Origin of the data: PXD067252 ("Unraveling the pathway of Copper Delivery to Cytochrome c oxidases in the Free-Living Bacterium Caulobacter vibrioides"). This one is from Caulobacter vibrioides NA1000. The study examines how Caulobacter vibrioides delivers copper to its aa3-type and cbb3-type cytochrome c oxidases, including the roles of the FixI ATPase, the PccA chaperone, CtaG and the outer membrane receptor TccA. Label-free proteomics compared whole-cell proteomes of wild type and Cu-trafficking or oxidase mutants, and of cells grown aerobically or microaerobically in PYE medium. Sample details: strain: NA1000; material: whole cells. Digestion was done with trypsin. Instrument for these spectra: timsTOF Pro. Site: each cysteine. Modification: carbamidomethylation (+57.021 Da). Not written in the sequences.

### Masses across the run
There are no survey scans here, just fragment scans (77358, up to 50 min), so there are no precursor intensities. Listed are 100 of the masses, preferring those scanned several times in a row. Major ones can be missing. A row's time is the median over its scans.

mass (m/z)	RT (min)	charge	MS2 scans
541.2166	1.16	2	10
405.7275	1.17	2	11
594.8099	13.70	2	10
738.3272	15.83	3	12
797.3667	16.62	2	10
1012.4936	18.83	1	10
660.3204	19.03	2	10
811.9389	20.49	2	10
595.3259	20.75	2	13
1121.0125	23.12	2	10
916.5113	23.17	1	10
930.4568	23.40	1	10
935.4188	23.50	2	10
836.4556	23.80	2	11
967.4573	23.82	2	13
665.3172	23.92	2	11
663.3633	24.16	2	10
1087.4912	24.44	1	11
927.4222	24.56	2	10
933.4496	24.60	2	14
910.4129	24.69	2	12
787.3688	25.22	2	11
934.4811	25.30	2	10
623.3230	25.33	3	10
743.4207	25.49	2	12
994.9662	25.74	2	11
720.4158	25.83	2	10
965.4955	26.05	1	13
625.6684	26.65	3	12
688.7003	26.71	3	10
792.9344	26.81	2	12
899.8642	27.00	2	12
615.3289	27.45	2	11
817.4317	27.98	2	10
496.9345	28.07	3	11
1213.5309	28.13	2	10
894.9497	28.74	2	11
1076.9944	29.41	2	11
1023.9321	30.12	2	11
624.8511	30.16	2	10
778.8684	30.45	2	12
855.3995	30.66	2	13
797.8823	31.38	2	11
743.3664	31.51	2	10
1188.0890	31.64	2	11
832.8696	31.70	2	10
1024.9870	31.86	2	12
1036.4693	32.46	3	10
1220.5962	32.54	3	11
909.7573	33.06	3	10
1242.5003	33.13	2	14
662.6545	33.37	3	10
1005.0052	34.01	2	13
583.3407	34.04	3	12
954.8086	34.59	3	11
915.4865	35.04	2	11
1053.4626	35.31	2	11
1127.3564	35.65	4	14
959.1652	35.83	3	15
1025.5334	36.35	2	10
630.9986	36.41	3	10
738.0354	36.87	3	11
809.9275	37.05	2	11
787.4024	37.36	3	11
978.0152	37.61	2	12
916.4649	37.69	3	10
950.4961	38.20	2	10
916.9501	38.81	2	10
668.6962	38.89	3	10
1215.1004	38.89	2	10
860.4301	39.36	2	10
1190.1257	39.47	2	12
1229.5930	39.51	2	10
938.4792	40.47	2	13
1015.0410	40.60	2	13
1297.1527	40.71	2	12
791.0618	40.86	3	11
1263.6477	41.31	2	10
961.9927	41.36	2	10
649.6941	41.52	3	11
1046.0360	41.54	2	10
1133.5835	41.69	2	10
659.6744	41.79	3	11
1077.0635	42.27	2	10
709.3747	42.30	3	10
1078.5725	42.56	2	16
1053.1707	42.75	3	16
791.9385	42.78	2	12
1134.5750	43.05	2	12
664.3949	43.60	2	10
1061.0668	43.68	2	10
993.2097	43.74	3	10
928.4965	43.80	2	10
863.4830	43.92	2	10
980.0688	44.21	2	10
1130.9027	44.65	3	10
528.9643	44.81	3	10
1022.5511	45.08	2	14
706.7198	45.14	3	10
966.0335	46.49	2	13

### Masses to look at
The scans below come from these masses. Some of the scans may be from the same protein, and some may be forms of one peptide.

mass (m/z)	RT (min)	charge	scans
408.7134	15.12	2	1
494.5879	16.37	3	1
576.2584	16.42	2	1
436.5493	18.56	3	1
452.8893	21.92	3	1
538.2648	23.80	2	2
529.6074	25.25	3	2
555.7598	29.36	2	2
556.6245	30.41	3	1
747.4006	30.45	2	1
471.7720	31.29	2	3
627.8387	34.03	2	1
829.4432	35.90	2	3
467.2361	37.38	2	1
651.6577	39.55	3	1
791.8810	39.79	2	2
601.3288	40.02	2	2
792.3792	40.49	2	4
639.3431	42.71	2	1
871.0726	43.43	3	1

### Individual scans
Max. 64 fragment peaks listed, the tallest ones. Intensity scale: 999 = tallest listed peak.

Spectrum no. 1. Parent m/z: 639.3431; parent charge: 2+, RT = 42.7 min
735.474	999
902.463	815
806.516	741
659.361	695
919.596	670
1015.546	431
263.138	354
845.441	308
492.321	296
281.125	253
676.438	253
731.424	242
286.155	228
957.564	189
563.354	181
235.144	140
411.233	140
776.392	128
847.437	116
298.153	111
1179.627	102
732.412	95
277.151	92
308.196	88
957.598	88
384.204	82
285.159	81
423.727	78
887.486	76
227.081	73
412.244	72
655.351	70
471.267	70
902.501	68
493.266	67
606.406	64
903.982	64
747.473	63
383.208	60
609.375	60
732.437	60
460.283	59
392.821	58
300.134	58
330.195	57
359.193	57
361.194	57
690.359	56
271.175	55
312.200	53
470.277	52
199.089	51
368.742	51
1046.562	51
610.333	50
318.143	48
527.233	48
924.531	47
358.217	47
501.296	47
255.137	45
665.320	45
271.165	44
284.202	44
Proposed sequence: VYLGWAQVWR
Conf.: 0.99
Assignments: 235.144 is a2; 263.138 is b2; 361.194 is y2; 659.361 is y5; 690.359 is b6; 845.441 is y6; 902.463 is y7; 1015.546 is y8

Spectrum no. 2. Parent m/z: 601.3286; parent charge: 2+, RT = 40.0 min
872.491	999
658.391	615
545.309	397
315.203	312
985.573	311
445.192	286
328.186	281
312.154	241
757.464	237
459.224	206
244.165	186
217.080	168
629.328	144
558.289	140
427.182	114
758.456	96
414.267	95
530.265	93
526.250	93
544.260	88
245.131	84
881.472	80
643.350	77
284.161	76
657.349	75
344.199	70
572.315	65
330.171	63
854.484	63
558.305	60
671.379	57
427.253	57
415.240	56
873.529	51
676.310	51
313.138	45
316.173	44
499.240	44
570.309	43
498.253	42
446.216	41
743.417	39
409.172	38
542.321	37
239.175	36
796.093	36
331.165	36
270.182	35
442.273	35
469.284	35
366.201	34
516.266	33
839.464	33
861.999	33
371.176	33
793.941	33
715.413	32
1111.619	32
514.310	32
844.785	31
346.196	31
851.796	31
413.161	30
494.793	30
Proposed sequence: DTIDVLMVAPK
Conf.: 0.99
Assignments: 217.080 is b2; 244.165 is y2; 245.131 is internal LM; 312.154 is b3-H2O; 315.203 is y3; 328.186 is internal IDV; 330.171 is b3; 344.199 is internal VLM; 414.267 is y4; 427.182 is b4-H2O; 445.192 is b4; 459.224 is internal DVLM; 516.266 is a5; 526.250 is b5-H2O; 544.260 is b5; 545.309 is y5; 657.349 is b6; 658.391 is y6; 757.464 is y7; 854.484 is y8-H2O; 872.491 is y8; 985.573 is y9

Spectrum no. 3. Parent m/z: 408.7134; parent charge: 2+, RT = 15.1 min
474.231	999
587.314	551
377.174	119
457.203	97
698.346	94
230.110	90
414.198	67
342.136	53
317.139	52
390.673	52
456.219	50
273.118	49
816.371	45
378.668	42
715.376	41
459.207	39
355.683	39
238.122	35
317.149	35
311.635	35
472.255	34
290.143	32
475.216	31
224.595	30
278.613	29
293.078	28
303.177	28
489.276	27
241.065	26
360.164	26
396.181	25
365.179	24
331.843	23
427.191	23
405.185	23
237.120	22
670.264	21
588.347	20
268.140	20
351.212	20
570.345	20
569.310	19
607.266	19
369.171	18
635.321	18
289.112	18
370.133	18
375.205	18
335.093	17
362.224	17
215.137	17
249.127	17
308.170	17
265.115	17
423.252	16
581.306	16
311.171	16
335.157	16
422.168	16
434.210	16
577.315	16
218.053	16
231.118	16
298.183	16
Proposed sequence: TQIPSDR
Conf.: 0.99
Assignments: 230.110 is b2; 273.118 is y2-NH3; 290.143 is y2; 377.174 is y3; 456.219 is y4-H2O; 457.203 is y4-NH3; 474.231 is y4; 569.310 is y5-H2O; 587.314 is y5; 698.346 is y6-NH3; 715.376 is y6

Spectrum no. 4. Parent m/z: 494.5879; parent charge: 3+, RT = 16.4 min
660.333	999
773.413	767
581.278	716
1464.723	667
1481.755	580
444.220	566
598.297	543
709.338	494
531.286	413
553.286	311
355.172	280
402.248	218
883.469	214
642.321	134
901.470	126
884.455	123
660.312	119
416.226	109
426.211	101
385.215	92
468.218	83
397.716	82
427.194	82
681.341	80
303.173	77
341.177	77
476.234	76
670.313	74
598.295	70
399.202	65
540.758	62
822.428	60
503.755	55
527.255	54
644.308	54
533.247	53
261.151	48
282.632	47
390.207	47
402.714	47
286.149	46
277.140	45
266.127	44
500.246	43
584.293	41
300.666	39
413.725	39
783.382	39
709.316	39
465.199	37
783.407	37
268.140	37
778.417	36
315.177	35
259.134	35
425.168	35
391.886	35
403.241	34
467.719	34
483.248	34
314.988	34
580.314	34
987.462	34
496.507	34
Proposed sequence: RSAEHQIEEVGAR
Conf.: 0.99
Assignments: 266.127 is internal HQ; 282.632 is b5-NH3^2+; 286.149 is y3-NH3; 303.173 is y3; 315.177 is b3; 355.172 is b6^2+; 385.215 is y4-NH3; 402.248 is y4; 402.714 is b7-H2O^2+; 416.226 is a4; 426.211 is b4-H2O; 427.194 is b4-NH3; 444.220 is b4; 467.719 is b8-NH3^2+; 476.234 is b8^2+; 531.286 is y5; 540.758 is b9^2+; 553.286 is a5; 581.278 is b5; 584.293 is y10^2+; 642.321 is y6-H2O; 660.333 is y6; 681.341 is a6; 709.338 is b6; 773.413 is y7; 822.428 is b7; 883.469 is y8-H2O; 884.455 is y8-NH3; 901.470 is y8

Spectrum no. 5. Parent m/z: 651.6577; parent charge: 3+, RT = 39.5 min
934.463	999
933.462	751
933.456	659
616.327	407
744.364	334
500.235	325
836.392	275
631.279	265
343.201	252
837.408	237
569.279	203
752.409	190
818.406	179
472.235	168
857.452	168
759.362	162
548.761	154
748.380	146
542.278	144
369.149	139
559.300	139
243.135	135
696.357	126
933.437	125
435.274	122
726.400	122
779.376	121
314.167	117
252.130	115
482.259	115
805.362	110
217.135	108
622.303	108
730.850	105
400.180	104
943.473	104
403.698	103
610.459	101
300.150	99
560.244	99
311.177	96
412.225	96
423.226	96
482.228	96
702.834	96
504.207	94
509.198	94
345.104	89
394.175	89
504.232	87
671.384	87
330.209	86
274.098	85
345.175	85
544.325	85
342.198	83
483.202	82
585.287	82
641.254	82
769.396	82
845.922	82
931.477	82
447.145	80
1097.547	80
Proposed sequence: IMIEADALYPGYGFAGHK
Conf.: 0.90
Assignments: 217.135 is a2; 300.150 is y6-NH3^2+; 412.225 is y4; 542.278 is y5-NH3; 548.761 is y10^2+; 559.300 is y5; 616.327 is y6; 744.364 is b7; 779.376 is y7; 836.392 is y8; 845.922 is y16-H2O^2+; 857.452 is b8; 933.456 is y9

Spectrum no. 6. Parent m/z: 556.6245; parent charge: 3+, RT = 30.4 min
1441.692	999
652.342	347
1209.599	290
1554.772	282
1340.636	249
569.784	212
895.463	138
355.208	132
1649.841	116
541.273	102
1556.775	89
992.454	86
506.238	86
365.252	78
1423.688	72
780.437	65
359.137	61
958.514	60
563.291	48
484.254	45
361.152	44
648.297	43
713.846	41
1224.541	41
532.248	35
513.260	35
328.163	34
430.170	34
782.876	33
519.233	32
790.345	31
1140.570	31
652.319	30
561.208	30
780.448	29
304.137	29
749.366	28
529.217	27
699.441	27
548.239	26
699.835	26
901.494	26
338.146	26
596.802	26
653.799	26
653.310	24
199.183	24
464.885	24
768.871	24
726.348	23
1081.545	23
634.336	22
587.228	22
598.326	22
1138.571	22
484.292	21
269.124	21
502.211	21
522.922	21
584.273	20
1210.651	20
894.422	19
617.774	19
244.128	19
Proposed sequence: LLTMAGWDKPAEHAK
Conf.: 0.99
Assignments: 199.183 is a2; 244.128 is internal DK; 338.146 is internal AEH; 355.208 is y3; 359.137 is internal GWD; 361.152 is internal TMAG; 430.170 is internal AGWD; 484.254 is y4; 506.238 is internal PAEHA; 541.273 is y9^2+; 569.784 is y10^2+; 634.336 is y6-H2O; 652.342 is y6; 780.437 is y7; 895.463 is y8; 1081.545 is y9; 1138.571 is y10; 1209.599 is y11; 1340.636 is y12; 1423.688 is y13-H2O; 1441.692 is y13; 1554.772 is y14

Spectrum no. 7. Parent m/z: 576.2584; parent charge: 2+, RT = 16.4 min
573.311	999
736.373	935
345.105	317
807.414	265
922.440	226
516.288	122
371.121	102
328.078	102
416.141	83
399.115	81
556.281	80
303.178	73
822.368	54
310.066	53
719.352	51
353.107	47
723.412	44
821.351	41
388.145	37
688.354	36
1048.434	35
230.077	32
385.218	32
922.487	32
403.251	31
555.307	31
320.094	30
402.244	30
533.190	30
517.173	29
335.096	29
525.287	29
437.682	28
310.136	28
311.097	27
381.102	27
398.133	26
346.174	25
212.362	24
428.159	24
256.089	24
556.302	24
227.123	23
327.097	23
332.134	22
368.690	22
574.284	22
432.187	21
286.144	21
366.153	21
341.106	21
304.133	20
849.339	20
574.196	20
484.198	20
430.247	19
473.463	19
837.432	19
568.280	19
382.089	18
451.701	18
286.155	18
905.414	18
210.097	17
Proposed sequence: DNDAYGNVQR
Conf.: 0.99
Assignments: 230.077 is b2; 286.155 is y2-NH3; 303.178 is y2; 327.097 is b3-H2O; 328.078 is b3-NH3; 345.105 is b3; 368.690 is y6^2+; 385.218 is y3-NH3; 388.145 is a4; 398.133 is b4-H2O; 399.115 is b4-NH3; 402.244 is y3; 416.141 is b4; 516.288 is y4; 556.281 is y5-NH3; 573.311 is y5; 719.352 is y6-NH3; 736.373 is y6; 807.414 is y7; 849.339 is b8; 905.414 is y8-NH3; 922.440 is y8

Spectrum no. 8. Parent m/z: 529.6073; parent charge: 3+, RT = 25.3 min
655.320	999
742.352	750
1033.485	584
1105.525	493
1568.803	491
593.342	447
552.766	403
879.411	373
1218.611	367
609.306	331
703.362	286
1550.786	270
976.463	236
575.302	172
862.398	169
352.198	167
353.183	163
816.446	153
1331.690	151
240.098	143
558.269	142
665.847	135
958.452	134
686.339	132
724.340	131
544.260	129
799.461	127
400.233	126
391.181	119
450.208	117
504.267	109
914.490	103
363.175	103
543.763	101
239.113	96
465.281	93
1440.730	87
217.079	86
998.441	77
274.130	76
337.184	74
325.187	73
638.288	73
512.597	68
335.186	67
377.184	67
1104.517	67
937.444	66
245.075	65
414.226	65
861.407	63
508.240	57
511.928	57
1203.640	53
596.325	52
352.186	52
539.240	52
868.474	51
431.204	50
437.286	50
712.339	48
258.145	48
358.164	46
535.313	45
Proposed sequence: QQIIAGPHSPGYYR
Conf.: 0.99
Assignments: 239.113 is b2-H2O; 240.098 is b2-NH3; 352.198 is b3-H2O; 353.183 is b3-NH3; 363.175 is internal AGPH; 414.226 is b8-H2O^2+; 431.204 is y7-H2O^2+; 465.281 is b4-H2O; 508.240 is y9-H2O^2+; 543.763 is y10-H2O^2+; 544.260 is y10-H2O^2+ iso1; 552.766 is y10^2+; 558.269 is y4; 593.342 is b6-H2O; 609.306 is y11^2+; 638.288 is y5-NH3; 655.320 is y5; 665.847 is y12^2+; 724.340 is y6-H2O; 742.352 is y6; 861.407 is y7-H2O; 879.411 is y7; 914.490 is b9-H2O; 958.452 is y8-H2O; 976.463 is y8; 1033.485 is y9; 1104.517 is y10; 1440.730 is y13-H2O

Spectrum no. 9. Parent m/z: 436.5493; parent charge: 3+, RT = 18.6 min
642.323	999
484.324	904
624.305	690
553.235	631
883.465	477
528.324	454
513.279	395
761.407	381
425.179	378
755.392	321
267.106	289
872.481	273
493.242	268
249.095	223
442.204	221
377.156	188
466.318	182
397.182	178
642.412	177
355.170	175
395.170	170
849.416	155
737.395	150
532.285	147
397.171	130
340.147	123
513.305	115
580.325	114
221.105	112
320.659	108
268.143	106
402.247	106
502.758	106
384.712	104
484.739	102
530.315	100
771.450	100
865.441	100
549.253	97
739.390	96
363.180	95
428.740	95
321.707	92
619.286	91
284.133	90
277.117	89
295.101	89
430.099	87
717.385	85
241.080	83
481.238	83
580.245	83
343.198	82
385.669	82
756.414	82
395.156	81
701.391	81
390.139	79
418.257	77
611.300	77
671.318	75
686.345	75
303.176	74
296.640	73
Proposed sequence: SAEHQIEE[Dehydrated]VGAR
Conf.: 0.85
Assignments: 303.176 is y3; 377.156 is internal EHQ-H2O; 395.170 is internal EHQ; 397.171 is internal EE[Dehydrated]VG; 397.182 is a4; 402.247 is y4; 425.179 is b4; 513.279 is y5; 553.235 is b5; 624.305 is y6-H2O; 642.323 is y6; 737.395 is y7-H2O; 883.465 is y8

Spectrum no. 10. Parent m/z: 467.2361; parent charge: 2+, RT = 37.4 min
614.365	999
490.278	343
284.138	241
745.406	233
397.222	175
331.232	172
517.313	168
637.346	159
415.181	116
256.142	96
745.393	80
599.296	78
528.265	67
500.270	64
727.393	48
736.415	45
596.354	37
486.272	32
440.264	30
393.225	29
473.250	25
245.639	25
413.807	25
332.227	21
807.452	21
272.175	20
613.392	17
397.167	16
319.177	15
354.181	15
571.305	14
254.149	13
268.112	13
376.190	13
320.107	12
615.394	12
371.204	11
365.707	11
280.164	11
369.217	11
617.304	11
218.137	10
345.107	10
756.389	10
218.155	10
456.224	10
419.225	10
Proposed sequence: GMMPWIAK
Conf.: 0.99
Assignments: 256.142 is internal PW-CO; 284.138 is internal PW; 320.107 is b3; 331.232 is y3; 371.204 is internal WIA; 397.222 is internal PWI; 415.181 is internal MPW; 517.313 is y4; 528.265 is internal MPWI; 614.365 is y5; 745.406 is y6

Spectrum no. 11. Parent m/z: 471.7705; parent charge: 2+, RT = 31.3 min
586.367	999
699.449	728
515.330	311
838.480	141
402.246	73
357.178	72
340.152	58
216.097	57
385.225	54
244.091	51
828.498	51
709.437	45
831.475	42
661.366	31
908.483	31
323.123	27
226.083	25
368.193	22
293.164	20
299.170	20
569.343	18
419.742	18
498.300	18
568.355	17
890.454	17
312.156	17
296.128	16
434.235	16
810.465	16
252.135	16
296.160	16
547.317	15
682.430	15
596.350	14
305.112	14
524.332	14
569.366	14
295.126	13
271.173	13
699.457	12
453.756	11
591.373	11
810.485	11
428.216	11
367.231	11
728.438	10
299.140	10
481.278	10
Proposed sequence: NEIALNIR
Conf.: 0.99
Assignments: 216.097 is a2; 226.083 is b2-H2O; 244.091 is b2; 271.173 is y2-NH3; 299.170 is internal ALN; 340.152 is b3-NH3; 357.178 is b3; 385.225 is y3-NH3; 402.246 is y3; 428.216 is b4; 498.300 is y4-NH3; 515.330 is y4; 569.343 is y5-NH3; 586.367 is y5; 682.430 is y6-NH3; 699.449 is y6; 810.485 is y7-H2O; 828.498 is y7

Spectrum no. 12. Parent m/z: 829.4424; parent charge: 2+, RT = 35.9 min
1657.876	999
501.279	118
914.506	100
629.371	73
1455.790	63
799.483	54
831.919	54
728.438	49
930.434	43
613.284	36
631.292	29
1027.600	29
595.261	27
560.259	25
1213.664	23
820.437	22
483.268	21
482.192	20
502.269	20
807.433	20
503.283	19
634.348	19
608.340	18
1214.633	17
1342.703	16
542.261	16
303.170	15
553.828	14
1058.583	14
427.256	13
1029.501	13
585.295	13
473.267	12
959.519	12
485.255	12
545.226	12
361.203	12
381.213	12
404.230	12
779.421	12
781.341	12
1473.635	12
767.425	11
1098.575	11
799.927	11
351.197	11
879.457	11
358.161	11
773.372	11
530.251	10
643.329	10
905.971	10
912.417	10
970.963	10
Proposed sequence: TTIEDALDAVKPTQR
Conf.: 0.99
Assignments: 358.161 is internal IED; 404.230 is y3; 483.268 is y4-H2O; 501.279 is y4; 560.259 is b5; 613.284 is b6-H2O; 629.371 is y5; 631.292 is b6; 728.438 is y6; 799.483 is y7; 820.437 is p-H2O^2+; 912.417 is b9-H2O; 914.506 is y8; 930.434 is b9; 1027.600 is y9; 1029.501 is b10; 1213.664 is y11; 1342.703 is y12; 1455.790 is y13; 1657.876 is p

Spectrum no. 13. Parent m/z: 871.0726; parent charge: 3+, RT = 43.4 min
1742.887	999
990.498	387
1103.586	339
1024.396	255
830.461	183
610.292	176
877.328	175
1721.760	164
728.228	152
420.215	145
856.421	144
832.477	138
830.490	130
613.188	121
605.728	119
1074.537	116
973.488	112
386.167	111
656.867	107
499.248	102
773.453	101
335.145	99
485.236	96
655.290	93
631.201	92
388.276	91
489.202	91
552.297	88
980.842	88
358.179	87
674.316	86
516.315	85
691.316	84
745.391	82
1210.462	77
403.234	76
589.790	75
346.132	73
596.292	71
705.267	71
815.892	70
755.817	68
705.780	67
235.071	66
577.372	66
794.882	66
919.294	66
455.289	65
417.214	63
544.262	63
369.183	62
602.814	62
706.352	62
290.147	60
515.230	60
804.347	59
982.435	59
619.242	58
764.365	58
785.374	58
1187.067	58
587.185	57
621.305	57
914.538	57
Proposed sequence: EECETDLFGEQAVLCGGTVELVR
Conf.: 0.90
Assignments: 386.167 is internal GEQA; 516.315 is y4; 552.297 is y10^2+; 631.201 is b5-H2O; 773.453 is y7; 830.461 is y8; 877.328 is b7; 973.488 is y9-NH3; 990.498 is y9; 1024.396 is b8; 1103.586 is y10; 1210.462 is b10

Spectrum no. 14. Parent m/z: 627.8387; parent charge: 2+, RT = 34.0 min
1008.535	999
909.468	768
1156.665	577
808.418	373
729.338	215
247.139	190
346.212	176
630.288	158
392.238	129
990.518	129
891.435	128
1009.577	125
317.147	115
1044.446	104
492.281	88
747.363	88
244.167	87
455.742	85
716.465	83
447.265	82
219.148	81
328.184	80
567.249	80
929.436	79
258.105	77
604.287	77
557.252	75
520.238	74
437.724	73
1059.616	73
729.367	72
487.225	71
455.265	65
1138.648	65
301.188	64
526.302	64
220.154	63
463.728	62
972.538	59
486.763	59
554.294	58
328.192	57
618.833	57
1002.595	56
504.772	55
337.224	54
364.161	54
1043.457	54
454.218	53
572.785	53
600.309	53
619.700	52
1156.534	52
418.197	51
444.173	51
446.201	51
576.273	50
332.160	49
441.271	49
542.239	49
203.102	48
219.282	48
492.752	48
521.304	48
Proposed sequence: FVVTTNTTFPK
Conf.: 0.99
Assignments: 203.102 is internal TT; 219.148 is a2; 244.167 is y2; 317.147 is internal TTN; 346.212 is b3; 492.281 is y4; 504.772 is y9^2+; 618.833 is p-H2O^2+; 808.418 is y7; 909.468 is y8; 990.518 is y9-H2O; 1008.535 is y9

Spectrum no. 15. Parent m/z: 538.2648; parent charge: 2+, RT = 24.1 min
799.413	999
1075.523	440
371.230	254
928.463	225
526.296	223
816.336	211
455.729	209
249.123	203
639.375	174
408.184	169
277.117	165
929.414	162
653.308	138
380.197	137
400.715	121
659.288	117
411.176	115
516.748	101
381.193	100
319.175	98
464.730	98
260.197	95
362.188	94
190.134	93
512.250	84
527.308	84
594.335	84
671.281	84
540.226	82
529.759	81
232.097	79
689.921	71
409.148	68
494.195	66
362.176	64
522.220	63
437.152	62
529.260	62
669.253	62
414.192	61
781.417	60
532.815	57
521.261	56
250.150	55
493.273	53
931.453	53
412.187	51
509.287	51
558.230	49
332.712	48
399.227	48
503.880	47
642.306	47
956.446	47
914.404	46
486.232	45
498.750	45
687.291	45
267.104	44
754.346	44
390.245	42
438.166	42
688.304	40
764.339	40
Proposed sequence: FECLHELK
Conf.: 0.99
Assignments: 249.123 is a2; 260.197 is y2; 277.117 is b2; 371.230 is y3-H2O; 409.148 is a3; 437.152 is b3; 455.729 is y7-H2O^2+; 464.730 is y7^2+; 493.273 is internal LHEL; 526.296 is y4; 529.260 is p-H2O^2+; 529.759 is p-NH3^2+; 540.226 is internal ECLH; 639.375 is y5; 687.291 is b5; 781.417 is y6-H2O; 799.413 is y6; 816.336 is b6; 928.463 is y7; 929.414 is b7; 1075.523 is p

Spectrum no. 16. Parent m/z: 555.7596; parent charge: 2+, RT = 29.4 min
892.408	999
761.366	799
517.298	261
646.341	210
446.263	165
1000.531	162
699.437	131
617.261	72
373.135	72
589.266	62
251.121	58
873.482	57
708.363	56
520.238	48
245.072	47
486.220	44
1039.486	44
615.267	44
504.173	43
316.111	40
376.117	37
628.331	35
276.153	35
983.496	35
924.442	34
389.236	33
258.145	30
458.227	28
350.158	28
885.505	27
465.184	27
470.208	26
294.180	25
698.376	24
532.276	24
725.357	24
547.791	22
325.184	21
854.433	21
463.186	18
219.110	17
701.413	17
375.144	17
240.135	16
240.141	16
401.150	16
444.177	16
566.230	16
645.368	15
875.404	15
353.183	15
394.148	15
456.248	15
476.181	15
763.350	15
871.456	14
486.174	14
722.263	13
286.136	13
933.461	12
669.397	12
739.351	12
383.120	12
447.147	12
Proposed sequence: AFMDEAGIEK
Conf.: 0.99
Assignments: 219.110 is b2; 258.145 is y2-H2O; 276.153 is y2; 316.111 is internal DEA; 350.158 is b3; 373.135 is internal DEAG; 376.117 is internal MDE; 389.236 is y3; 446.263 is y4; 465.184 is b4; 517.298 is y5; 520.238 is y9^2+; 628.331 is y6-H2O; 646.341 is y6; 761.366 is y7; 892.408 is y8; 1039.486 is y9

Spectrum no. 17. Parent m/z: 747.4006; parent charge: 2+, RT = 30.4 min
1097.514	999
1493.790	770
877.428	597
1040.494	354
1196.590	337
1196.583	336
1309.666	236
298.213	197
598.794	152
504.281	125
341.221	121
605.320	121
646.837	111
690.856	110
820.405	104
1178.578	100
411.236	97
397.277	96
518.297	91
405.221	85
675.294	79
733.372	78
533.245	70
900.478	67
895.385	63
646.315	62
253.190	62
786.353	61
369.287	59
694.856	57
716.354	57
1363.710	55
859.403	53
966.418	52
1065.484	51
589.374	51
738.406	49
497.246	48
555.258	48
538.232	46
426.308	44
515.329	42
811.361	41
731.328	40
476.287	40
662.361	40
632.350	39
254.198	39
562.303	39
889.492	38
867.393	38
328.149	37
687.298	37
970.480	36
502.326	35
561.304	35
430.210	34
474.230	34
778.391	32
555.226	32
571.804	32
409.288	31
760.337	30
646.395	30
Proposed sequence: IAIVGYGSQGHAHAL
Conf.: 0.99
Assignments: 298.213 is b3; 341.221 is internal AIVG; 369.287 is a4; 397.277 is b4; 411.236 is y4; 430.210 is y9-H2O^2+; 598.794 is y12^2+; 605.320 is y6; 690.856 is y14^2+; 716.354 is y7-NH3; 733.372 is y7; 820.405 is y8; 877.428 is y9; 1040.494 is y10; 1097.514 is y11; 1178.578 is y12-H2O; 1196.583 is y12; 1309.666 is y13; 1493.790 is p

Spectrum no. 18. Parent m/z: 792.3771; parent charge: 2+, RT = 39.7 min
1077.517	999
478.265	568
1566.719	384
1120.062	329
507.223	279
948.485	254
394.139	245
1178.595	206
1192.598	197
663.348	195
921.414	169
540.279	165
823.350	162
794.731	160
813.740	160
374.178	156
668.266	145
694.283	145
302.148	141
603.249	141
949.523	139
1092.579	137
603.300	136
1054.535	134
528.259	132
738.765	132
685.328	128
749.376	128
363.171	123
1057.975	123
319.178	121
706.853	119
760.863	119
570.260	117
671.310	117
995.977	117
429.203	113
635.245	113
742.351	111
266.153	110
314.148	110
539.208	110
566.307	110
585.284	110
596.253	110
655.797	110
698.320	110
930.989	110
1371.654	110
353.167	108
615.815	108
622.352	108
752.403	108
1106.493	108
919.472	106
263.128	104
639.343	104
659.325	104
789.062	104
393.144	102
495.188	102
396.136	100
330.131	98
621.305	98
Proposed sequence: DFMLEN[Deamidated]AVGQPSFK
Conf.: 0.55
Assignments: 394.139 is b3; 478.265 is y4; 507.223 is b4; 663.348 is y6; 921.414 is b8; 948.485 is y9; 1077.517 is y10; 1106.493 is b10

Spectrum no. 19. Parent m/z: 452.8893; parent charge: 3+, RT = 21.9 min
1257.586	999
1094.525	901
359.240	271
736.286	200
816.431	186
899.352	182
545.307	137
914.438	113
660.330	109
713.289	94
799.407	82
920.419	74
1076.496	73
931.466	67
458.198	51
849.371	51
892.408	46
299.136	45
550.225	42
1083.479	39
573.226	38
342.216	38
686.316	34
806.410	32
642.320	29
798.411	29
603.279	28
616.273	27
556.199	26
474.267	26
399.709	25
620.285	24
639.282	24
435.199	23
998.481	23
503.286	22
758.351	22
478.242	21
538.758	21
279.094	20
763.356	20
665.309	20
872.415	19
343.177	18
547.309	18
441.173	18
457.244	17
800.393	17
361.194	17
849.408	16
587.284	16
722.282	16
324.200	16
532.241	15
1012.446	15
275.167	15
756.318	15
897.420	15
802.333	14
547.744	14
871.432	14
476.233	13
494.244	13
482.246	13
Proposed sequence: VYYDRDADLAR
Conf.: 0.99
Assignments: 342.216 is y3-NH3; 359.240 is y3; 435.199 is internal YDR; 457.244 is y4-NH3; 458.198 is internal DRDA; 474.267 is y4; 538.758 is y9-H2O^2+; 545.307 is y5; 547.744 is b9-NH3^2+; 550.225 is internal YDRD; 620.285 is y10-H2O^2+; 642.320 is y6-H2O; 660.330 is y6; 799.407 is y7-NH3; 816.431 is y7; 914.438 is y8-NH3; 931.466 is y8; 1094.525 is y9; 1257.586 is y10

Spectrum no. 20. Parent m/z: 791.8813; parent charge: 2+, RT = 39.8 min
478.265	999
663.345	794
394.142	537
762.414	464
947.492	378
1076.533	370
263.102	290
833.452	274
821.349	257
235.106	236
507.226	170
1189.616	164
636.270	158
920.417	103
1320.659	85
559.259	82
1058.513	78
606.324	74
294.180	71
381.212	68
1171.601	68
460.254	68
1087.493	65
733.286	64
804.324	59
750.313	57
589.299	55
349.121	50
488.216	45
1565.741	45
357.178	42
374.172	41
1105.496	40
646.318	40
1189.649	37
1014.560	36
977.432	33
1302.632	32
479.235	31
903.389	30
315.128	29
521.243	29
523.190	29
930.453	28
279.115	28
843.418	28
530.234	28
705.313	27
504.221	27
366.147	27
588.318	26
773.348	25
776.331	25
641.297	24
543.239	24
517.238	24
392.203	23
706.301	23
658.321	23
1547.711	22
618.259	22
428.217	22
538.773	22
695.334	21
Proposed sequence: DFMLENAVGQPSFK
Conf.: 0.99
Assignments: 235.106 is a2; 263.102 is b2; 279.115 is internal FM; 294.180 is y2; 315.128 is internal ENA; 357.178 is internal LEN; 366.147 is a3; 374.172 is internal MLE; 381.212 is y3; 392.203 is internal FML; 394.142 is b3; 428.217 is internal LENA; 460.254 is y4-H2O; 478.265 is y4; 479.235 is a4; 488.216 is internal MLEN; 507.226 is b4; 521.243 is internal FMLE; 538.773 is y10^2+; 588.318 is y5-H2O; 589.299 is y5-NH3; 606.324 is y5; 618.259 is b5-H2O; 636.270 is b5; 646.318 is y6-NH3; 663.345 is y6; 733.286 is b6-NH3; 750.313 is b6; 762.414 is y7; 804.324 is b7-NH3; 821.349 is b7; 833.452 is y8; 903.389 is b8-NH3; 920.417 is b8; 947.492 is y9; 977.432 is b9; 1076.533 is y10; 1087.493 is b10-H2O; 1105.496 is b10; 1171.601 is y11-H2O; 1189.616 is y11; 1320.659 is y12

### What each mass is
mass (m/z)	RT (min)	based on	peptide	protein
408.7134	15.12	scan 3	TQIPSDR	Zinc metalloprotease (A0A0H3CCN8)
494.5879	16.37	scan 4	RSAEHQIEEVGAR	ilvC
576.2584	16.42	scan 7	DNDAYGNVQR	Zinc metalloprotease (A0A0H3CCN8)
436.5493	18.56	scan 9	SAEHQIEE[Dehydrated]VGAR	ilvC
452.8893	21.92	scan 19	VYYDRDADLAR	ilvC
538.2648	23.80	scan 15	FECLHELK	ilvC
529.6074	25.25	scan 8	QQIIAGPHSPGYYR	Zinc metalloprotease (A0A0H3CCN8)
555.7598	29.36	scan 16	AFMDEAGIEK	Zinc metalloprotease (A0A0H3CCN8)
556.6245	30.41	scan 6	LLTMAGWDKPAEHAK	Zinc metalloprotease (A0A0H3CCN8)
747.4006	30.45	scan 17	IAIVGYGSQGHAHAL	ilvC
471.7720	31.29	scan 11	NEIALNIR	ilvC
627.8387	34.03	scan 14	FVVTTNTTFPK	Zinc metalloprotease (A0A0H3CCN8)
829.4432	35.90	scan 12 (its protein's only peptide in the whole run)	TTIEDALDAVKPTQR	CCNA_00142 (rests on one peptide)
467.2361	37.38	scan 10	GMMPWIAK	ilvC
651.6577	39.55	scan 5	IMIEADALYPGYGFAGHK	rnhB
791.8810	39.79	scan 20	DFMLENAVGQPSFK	ilvC
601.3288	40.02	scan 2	DTIDVLMVAPK	ilvC
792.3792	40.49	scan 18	DFMLEN[Deamidated]AVGQPSFK (uncertain)	ilvC, if the peptide is right
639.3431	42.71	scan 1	VYLGWAQVWR	Zinc metalloprotease (A0A0H3CCN8)
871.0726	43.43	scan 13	EECETDLFGEQAVLCGGTVELVR	ilvC

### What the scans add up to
- Scans 1, 3, 6, 7, 8, 14 and 16: 7 peptides of Zinc metalloprotease (CCNA_03619, A0A0H3CCN8). These scans cover residues 92-98, 141-150, 238-252, 310-320, 463-472, 640-649 and 659-672 of its 706 residues.
- Scans 2, 4, 9, 10, 11, 13, 15, 17, 19 and 20: 10 peptides of Ketol-acid reductoisomerase (NADP(+)) (ilvC, B8GXW2). These scans cover residues 3-13, 19-33, 92-99, 121-131, 186-208, 226-233, 290-303, 308-320 and 323-330 of its 339 residues. Scan 18 may belong here too.